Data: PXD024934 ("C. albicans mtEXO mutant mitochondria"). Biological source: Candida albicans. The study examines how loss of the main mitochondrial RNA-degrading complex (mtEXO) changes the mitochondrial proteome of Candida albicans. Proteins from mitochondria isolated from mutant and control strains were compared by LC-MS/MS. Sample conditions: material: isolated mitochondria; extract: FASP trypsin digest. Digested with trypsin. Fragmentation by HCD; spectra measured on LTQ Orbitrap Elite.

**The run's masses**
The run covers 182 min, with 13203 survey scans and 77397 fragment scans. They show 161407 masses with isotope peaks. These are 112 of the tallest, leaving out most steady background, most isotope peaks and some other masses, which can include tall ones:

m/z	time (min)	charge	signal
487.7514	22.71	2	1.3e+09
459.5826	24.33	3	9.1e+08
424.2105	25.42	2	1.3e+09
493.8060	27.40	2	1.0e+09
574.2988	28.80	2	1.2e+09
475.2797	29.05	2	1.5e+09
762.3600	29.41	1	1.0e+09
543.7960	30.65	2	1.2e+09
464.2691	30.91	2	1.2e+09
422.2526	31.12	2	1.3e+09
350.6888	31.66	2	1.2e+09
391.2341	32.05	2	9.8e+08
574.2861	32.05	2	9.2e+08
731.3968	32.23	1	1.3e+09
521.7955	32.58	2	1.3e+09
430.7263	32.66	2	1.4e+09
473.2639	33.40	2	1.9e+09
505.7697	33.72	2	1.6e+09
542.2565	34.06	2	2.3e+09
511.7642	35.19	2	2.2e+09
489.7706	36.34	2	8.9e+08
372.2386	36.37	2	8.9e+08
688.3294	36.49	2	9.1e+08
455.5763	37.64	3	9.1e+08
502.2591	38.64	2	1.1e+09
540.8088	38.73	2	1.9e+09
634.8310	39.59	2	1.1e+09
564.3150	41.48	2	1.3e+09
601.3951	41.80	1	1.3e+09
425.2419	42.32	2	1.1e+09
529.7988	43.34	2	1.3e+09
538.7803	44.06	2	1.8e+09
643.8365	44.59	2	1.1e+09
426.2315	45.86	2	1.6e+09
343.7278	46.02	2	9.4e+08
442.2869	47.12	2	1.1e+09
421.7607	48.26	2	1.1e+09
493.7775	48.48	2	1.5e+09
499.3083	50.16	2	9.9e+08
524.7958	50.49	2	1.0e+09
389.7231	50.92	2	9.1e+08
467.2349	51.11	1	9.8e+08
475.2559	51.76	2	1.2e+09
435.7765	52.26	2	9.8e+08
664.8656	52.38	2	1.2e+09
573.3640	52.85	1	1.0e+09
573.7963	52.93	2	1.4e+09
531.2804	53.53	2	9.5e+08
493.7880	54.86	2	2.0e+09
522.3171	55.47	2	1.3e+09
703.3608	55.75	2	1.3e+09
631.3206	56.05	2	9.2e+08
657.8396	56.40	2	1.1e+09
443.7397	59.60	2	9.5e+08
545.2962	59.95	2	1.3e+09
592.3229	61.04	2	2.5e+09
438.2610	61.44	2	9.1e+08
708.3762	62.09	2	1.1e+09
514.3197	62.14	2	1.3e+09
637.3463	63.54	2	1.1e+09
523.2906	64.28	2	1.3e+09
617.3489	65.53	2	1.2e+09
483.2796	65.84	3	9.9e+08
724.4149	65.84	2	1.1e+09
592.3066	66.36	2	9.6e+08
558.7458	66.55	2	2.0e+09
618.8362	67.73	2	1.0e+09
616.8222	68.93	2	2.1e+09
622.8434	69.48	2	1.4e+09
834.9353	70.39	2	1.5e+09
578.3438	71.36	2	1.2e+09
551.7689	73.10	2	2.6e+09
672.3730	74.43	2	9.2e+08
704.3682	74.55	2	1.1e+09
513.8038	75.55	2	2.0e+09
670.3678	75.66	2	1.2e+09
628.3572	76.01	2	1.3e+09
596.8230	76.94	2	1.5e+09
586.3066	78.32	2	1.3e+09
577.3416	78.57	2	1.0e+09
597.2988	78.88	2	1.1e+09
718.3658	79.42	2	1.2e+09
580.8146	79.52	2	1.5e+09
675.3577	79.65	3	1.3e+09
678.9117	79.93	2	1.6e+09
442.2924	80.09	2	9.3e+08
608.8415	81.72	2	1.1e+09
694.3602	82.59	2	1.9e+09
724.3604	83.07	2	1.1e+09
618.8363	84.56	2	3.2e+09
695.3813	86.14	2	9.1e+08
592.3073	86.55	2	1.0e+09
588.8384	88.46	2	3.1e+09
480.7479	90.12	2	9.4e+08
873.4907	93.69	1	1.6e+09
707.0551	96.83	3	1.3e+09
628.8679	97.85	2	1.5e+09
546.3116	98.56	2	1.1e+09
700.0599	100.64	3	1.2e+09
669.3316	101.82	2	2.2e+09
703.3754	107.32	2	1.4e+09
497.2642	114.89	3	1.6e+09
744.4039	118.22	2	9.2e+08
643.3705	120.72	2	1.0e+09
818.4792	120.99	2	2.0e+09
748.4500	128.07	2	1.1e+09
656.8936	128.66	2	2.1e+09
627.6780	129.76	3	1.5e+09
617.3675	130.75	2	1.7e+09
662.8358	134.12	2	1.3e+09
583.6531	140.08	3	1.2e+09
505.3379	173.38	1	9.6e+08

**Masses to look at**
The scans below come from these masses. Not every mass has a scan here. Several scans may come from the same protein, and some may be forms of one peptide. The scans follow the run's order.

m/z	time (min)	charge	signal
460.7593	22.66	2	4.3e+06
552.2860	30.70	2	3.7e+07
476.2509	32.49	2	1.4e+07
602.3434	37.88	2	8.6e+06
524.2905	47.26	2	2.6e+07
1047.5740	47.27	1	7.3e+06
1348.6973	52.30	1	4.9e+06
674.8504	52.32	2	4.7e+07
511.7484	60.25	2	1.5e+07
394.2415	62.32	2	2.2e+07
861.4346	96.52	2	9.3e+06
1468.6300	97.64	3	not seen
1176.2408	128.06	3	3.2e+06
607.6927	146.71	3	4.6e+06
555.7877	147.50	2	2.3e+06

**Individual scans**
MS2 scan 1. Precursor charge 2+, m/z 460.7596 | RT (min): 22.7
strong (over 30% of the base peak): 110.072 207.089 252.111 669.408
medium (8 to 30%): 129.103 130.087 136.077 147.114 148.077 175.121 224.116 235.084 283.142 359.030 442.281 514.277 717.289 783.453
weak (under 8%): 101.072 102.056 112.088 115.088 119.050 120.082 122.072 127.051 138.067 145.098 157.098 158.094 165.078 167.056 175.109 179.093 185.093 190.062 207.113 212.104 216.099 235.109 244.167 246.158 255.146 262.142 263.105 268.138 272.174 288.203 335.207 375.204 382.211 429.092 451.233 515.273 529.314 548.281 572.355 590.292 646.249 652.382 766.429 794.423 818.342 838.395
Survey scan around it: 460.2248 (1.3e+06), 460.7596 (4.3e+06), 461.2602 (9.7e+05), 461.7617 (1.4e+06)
Best candidate: HNPGQVLR - confident
Explained peaks: y1 at 175.121; y2 at 288.203; y5 at 572.355; y6 at 669.408; y6^2+ at 335.207; y7 at 783.453; b2 at 252.111; y1-17 at 158.094; y6-17 at 652.382; y7-17 at 766.429; b2-17 at 235.084; a2 at 224.116; int NP at 212.104; int PGQ at 283.142; int PGQV at 382.211; imm. Q at 101.072; imm. H at 110.072; imm. R-17 at 112.088

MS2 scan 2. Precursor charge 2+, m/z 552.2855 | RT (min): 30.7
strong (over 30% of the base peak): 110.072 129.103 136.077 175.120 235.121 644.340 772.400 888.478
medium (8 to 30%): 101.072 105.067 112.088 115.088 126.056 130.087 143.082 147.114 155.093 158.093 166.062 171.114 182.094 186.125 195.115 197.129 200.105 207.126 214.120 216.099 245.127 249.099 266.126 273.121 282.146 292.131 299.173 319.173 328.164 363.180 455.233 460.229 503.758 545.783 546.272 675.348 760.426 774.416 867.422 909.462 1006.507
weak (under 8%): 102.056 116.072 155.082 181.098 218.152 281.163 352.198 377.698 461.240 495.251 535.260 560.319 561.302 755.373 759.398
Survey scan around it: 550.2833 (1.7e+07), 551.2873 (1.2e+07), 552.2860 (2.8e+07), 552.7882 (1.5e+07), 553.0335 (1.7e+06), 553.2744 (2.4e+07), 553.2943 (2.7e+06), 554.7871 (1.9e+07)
Best candidate: PPHQPVEGSR - confident
Explained peaks: y1 at 175.120; y3 at 319.173; y6 at 644.340; y7 at 772.400; y8 at 909.462; y8^2+ at 455.233; y9 at 1006.507; y9^2+ at 503.758; b2 at 195.115; b4 at 460.229; y1-17 at 158.093; y2-17 at 245.127; y7-17 at 755.373; y7-18^2+ at 377.698; y9-17^2+ at 495.251; int PV at 197.129; int PH-28 at 207.126; int PH at 235.121; int HQ at 266.126; int PHQ at 363.180; imm. Q at 101.072; imm. E at 102.056; imm. H at 110.072; imm. R-17 at 112.088

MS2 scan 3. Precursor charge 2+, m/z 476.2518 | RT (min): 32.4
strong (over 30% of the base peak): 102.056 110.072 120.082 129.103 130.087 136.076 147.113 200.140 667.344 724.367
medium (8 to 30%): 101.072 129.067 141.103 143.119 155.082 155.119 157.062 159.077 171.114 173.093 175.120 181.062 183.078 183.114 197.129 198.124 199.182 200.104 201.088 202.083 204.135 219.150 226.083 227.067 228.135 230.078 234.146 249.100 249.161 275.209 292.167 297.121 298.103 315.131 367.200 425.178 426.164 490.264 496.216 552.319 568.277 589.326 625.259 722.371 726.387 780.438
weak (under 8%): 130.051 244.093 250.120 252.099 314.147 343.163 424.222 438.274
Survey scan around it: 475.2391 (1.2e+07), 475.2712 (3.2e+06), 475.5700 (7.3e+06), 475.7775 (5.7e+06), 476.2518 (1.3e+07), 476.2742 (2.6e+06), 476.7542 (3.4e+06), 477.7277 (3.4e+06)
Best candidate: NIGVSNYGK - confident
Explained peaks: y1 at 147.113; y2 at 204.135; y3 at 367.200; y5 at 568.277; y6 at 667.344; y7 at 724.367; b2 at 228.135; y1-18 at 129.103; y1-17 at 130.087; a2 at 200.140; imm. Y at 136.076

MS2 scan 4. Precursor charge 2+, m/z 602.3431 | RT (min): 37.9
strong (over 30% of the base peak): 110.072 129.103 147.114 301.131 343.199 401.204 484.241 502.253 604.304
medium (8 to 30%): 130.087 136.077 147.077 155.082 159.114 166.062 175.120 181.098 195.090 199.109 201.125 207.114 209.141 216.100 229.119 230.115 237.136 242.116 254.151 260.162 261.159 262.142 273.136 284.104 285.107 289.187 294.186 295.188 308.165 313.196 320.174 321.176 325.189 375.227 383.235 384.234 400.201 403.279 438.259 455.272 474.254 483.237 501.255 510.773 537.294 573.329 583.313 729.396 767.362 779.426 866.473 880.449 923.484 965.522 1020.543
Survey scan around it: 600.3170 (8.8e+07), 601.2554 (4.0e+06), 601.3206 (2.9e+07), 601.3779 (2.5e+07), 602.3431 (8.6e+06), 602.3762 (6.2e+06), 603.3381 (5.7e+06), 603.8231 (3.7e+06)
Best candidate: RISDGSLLTNK - possible
Explained peaks: y1 at 147.114; y2 at 261.159; b7 at 729.396; y1-18 at 129.103; y1-17 at 130.087

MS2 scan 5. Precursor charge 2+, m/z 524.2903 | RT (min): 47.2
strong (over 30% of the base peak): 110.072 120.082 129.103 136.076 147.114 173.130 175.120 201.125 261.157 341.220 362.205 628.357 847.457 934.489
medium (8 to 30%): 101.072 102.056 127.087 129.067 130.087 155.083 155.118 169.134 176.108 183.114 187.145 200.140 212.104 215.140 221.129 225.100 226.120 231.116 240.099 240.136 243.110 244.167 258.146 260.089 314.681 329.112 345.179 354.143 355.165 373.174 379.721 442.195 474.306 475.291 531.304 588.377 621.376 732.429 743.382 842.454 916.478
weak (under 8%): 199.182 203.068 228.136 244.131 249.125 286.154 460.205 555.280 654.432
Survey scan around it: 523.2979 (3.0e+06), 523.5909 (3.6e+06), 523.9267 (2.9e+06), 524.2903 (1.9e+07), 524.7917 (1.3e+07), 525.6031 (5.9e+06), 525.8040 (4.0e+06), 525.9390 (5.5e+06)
Best candidate: ISDGSLLTNK - confident
Explained peaks: y1 at 147.114; y2 at 261.157; y3 at 362.205; y4 at 475.291; y5 at 588.377; y7 at 732.429; y8 at 847.457; y9 at 934.489; b2 at 201.125; b4 at 373.174; b5 at 460.205; y1-18 at 129.103; y1-17 at 130.087; y2-17 at 244.131; y3-17 at 345.179; y9-18 at 916.478; b2-18 at 183.114; b4-18 at 355.165; b5-18 at 442.195; b6-18 at 555.280; a2 at 173.130; int GSL-18 at 240.136; int GSL at 258.146; int SDG at 260.089

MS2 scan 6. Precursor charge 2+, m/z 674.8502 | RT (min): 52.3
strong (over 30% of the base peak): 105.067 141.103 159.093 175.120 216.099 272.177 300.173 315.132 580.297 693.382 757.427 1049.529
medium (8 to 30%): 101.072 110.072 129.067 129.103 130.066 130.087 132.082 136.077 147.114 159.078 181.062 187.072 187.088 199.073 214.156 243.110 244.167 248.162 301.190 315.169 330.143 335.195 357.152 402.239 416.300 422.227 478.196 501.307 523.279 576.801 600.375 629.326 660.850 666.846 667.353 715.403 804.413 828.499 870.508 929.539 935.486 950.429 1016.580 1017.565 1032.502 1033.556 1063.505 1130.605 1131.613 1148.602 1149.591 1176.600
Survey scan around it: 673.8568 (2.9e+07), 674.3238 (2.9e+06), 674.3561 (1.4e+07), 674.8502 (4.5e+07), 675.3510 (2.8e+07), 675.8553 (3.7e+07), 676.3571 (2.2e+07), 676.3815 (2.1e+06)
Best candidate: LWNNQLGTSSTK - confident
Explained peaks: y1 at 147.114; y2 at 248.162; y3 at 335.195; y4 at 422.227; y5 at 523.279; y6 at 580.297; y7 at 693.382; y9 at 935.486; y10 at 1049.529; b2 at 300.173; y1-18 at 129.103; y1-17 at 130.087; y8-17 at 804.413; y10-17 at 1032.502; a2 at 272.177; int NNQ at 357.152; imm. Q at 101.072; imm. W at 159.093
Looks chimeric with: SQNSTLDVVTGPK (2+, m/z 673.35): b2 at 216.099; y2 at 244.167; y3 at 301.190; b3 at 330.143; y4 at 402.239; y5 at 501.307; y6 at 600.375; y7 at 715.403; y9 at 929.539

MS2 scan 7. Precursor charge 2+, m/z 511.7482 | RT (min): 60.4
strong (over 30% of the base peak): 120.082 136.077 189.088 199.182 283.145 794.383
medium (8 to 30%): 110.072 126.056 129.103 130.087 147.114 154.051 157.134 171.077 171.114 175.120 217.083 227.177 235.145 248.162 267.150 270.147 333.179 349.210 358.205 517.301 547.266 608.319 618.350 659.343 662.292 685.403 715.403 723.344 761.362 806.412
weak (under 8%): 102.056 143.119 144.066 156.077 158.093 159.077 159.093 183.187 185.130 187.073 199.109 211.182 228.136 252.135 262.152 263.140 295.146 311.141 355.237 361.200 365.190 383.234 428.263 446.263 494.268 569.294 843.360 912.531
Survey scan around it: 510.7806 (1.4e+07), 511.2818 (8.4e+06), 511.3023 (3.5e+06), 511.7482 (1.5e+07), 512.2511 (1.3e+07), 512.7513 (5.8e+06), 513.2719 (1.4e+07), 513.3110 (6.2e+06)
Best candidate: SEFFYTTK - confident
Explained peaks: y1 at 147.114; y2 at 248.162; y3 at 349.210; y5 at 659.343; y6 at 806.412; b2 at 217.083; y1-18 at 129.103; y1-17 at 130.087; y4-18 at 494.268; a2 at 189.088; imm. E at 102.056; imm. F at 120.082; imm. Y at 136.077

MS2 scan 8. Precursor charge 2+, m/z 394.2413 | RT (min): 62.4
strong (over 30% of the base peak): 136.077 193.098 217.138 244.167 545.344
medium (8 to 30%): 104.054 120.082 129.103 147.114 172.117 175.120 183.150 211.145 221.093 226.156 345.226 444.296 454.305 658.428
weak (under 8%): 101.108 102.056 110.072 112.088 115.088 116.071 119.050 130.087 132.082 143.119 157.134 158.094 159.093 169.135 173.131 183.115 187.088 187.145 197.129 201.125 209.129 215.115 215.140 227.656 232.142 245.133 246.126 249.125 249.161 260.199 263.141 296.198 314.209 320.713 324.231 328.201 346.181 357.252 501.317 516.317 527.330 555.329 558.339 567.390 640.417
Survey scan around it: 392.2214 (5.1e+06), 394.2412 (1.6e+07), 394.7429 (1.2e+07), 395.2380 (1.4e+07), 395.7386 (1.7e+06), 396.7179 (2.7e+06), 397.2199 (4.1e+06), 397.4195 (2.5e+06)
Best candidate: GYIPLPK - confident
Explained peaks: y1 at 147.114; y2 at 244.167; y3 at 357.252; y4 at 454.305; y4^2+ at 227.656; y5 at 567.390; b2 at 221.093; y1-18 at 129.103; y1-17 at 130.087; y2-18 at 226.156; a2 at 193.098; int IP-28 at 183.150; int IP at 211.145; int IPL at 324.231; imm. K at 101.108; imm. Y at 136.077
Looks chimeric with: MLTVLGR (2+, m/z 395.24): y1 at 175.120; y2 at 232.142; b2 at 245.133; y3 at 345.226; b3 at 346.181; y4 at 444.296; y5 at 545.344; b5 at 558.339; y6 at 658.428

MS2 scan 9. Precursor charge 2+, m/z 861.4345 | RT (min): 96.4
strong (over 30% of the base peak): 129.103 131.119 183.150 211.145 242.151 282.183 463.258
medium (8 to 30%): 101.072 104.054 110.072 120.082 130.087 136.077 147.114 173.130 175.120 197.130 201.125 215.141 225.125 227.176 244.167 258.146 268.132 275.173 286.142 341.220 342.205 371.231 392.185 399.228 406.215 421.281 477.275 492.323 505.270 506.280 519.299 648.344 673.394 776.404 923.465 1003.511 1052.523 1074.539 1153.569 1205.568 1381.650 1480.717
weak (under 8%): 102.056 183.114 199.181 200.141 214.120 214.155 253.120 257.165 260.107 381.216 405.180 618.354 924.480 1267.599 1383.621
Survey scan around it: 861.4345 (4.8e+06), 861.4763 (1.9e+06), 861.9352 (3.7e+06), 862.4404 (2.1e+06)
Best candidate: LQVNNTEFQEIMQK - confident
Explained peaks: y1 at 147.114; y2 at 275.173; y3 at 406.215; y4 at 519.299; y5 at 648.344; y6 at 776.404; y7 at 923.465; y8 at 1052.523; y9 at 1153.569; y10 at 1267.599; y11 at 1381.650; y12 at 1480.717; b2 at 242.151; b3 at 341.220; y1-18 at 129.103; y1-17 at 130.087; y2-18 at 257.165; y2-17 at 258.146; b2-17 at 225.125; a2 at 214.155; int EFQ at 405.180; imm. Q at 101.072; imm. E at 102.056; imm. M at 104.054; imm. F at 120.082

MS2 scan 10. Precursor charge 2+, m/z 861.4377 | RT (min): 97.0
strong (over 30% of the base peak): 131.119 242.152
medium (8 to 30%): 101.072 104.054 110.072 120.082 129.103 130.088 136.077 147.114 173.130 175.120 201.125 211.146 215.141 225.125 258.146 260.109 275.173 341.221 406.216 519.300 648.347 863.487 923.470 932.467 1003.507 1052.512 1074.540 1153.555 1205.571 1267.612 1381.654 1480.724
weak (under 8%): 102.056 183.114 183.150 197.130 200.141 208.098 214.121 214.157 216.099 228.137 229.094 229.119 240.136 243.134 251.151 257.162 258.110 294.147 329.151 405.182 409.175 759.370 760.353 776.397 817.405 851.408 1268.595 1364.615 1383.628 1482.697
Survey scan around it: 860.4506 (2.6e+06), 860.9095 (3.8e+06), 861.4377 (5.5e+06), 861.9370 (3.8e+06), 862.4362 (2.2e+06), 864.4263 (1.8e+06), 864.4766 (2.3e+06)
The same precursor as scan 9. Shared peaks include scan 9's y5, y6, y7, y8, y9, y10, y11 and y12.
Best candidate: LQVNNTEFQEIMQK - confident
Explained peaks: y1 at 147.114; y2 at 275.173; y3 at 406.216; y4 at 519.300; y5 at 648.347; y6 at 776.397; y7 at 923.470; y8 at 1052.512; y9 at 1153.555; y10 at 1267.612; y11 at 1381.654; y12 at 1480.724; b2 at 242.152; b3 at 341.221; b9 at 1074.540; y1-18 at 129.103; y1-17 at 130.088; y2-18 at 257.162; y2-17 at 258.146; y6-17 at 759.370; y11-17 at 1364.615; b2-17 at 225.125; a2 at 214.157; int QV-28 at 200.141; int VN at 214.121; int EI-28 at 215.141; int NT at 216.099; int QV at 228.137; int NN at 229.094; int EI at 243.134; int QE at 258.110; int MQ at 260.109; int EFQ at 405.182; imm. Q at 101.072; imm. E at 102.056; imm. M at 104.054; imm. F at 120.082

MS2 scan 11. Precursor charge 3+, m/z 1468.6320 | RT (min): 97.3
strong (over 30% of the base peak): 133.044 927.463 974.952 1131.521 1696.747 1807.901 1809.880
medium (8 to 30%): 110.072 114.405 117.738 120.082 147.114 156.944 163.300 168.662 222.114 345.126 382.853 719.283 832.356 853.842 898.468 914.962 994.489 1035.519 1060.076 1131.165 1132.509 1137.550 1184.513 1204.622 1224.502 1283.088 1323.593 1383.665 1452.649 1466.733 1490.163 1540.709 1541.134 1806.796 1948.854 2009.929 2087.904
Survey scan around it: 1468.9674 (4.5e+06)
Best candidate: unidentified

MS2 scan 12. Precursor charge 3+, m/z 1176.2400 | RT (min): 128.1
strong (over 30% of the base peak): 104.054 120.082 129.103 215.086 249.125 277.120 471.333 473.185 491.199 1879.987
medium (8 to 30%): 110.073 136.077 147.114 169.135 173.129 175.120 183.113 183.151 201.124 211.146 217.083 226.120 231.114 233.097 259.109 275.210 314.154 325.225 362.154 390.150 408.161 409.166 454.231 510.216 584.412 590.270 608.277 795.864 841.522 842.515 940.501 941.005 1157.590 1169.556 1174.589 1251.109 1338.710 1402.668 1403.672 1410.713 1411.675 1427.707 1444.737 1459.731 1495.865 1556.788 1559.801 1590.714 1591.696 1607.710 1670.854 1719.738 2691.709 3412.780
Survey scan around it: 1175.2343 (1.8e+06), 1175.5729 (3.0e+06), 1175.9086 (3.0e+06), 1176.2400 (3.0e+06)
Best candidate: EFMTVIDTSSTDESTPLLEEN[+0.9840]DLDEQIPVKK at M+2 - likely; or EFMTVIDTSSTDESTPLLEENDLDEQ[+0.9840]IPVKK at M+2 - unlikely
Explained peaks under the best match: y1 at 147.114; y2 at 275.210; y4 at 471.333; y5 at 584.412; y7 at 841.522; y14 at 1670.854; y16^2+ at 941.005; y22^2+ at 1251.109; y25^2+ at 1402.668; b2 at 277.120; b3 at 408.161; b5 at 608.277; y1-18 at 129.103; y12-18 at 1410.713; b2-18 at 259.109; b3-18 at 390.150; b4-18 at 491.199; b5-18 at 590.270; a2 at 249.125; precursor-18^3+ at 1169.556; int TV-28 at 173.129; int TV-18 at 183.113; int PL-28 at 183.151; int TV at 201.124; int PL at 211.146; int MT-18 at 215.086; int DT at 217.083; int MT at 233.097; int PVK at 325.225; imm. M at 104.054; imm. F at 120.082

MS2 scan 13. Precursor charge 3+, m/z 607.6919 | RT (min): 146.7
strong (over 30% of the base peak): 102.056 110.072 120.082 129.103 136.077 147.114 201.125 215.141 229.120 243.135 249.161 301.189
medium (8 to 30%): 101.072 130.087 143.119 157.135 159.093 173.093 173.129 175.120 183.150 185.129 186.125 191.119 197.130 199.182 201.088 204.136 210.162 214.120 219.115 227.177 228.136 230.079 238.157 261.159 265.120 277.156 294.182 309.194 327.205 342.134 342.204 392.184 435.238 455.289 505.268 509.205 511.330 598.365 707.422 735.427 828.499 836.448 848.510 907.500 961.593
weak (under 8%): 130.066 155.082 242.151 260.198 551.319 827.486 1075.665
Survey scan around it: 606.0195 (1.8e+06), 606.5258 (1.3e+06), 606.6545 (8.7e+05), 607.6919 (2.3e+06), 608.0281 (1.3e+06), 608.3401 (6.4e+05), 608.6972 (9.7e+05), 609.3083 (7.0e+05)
Best candidate: LEYIDLLLIHSPLPGK - confident
Explained peaks: y1 at 147.114; y2 at 204.136; y3 at 301.189; y5 at 511.330; y6 at 598.365; y7 at 735.427; y8 at 848.510; y9 at 961.593; b2 at 243.135; y1-18 at 129.103; y1-17 at 130.087; y2-18 at 186.125; a2 at 215.141; int IDL at 342.204; int YID at 392.184; int IHSP at 435.238; int IDLL at 455.289; int YIDL at 505.268; imm. E at 102.056; imm. H at 110.072; imm. Y at 136.077

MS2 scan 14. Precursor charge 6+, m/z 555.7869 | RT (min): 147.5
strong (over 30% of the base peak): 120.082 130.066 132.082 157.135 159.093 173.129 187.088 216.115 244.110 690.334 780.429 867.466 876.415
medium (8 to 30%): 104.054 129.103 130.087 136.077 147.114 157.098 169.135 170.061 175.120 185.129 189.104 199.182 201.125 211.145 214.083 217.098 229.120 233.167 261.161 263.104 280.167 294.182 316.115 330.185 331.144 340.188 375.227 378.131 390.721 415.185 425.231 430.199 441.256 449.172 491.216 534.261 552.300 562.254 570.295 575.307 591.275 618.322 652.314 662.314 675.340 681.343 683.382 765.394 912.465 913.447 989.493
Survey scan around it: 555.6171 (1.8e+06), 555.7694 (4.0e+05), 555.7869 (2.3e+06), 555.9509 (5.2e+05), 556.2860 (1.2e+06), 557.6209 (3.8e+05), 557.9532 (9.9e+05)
Best candidate: unknown
Part of the spectrum fits: ALDDFILWDAEVEK (3+, m/z 555.28): y1 at 147.114; b2 at 185.129; y3 at 375.227; b4 at 415.185; b5 at 562.254; y5 at 575.307; y6 at 690.334; y7 at 876.415; y8 at 989.493

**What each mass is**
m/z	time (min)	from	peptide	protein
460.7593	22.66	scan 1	HNPGQVLR	Programmed cell death protein 2 C-terminal domain-containing protein (Q5A5B2)
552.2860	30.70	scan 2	PPHQPVEGSR	SMF3
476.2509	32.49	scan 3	NIGVSNYGK	2-dehydropantolactone reductase (Q5ADM5)
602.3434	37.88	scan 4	RISDGSLLTNK (only a guess)	SMF3, if the peptide is right
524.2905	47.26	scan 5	ISDGSLLTNK	SMF3
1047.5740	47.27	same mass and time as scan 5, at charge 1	ISDGSLLTNK	SMF3
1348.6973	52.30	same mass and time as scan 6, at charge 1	LWNNQLGTSSTK	2-dehydropantolactone reductase (Q5ADM5)
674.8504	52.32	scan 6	LWNNQLGTSSTK	2-dehydropantolactone reductase (Q5ADM5)
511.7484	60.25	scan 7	SEFFYTTK	2-dehydropantolactone reductase (Q5ADM5)
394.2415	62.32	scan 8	GYIPLPK	2-dehydropantolactone reductase (Q5ADM5)
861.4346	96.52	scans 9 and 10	LQVNNTEFQEIMQK	2-dehydropantolactone reductase (Q5ADM5)
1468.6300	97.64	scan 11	no label	-
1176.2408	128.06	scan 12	EFMTVIDTSSTDESTPLLEEN[+0.9840]DLDEQIPVKK at M+2 (uncertain)	SMF3
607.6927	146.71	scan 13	LEYIDLLLIHSPLPGK	2-dehydropantolactone reductase (Q5ADM5)
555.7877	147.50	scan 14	no label	-

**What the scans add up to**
- Scans 2, 5 and 12: 3 peptides of Divalent metal ion transporter (SMF3, Q5ACZ8). These scans cover residues 263-272, 276-285 and 447-477 of its 514 residues. Scan 4 may belong here too.
- Scans 3, 6, 7, 8, 9, 10 and 13: 6 peptides of 2-dehydropantolactone reductase (CAALFM_C306860CA, Q5ADM5). These scans cover residues 73-92, 106-121, 142-150, 203-216 and 233-239 of its 282 residues.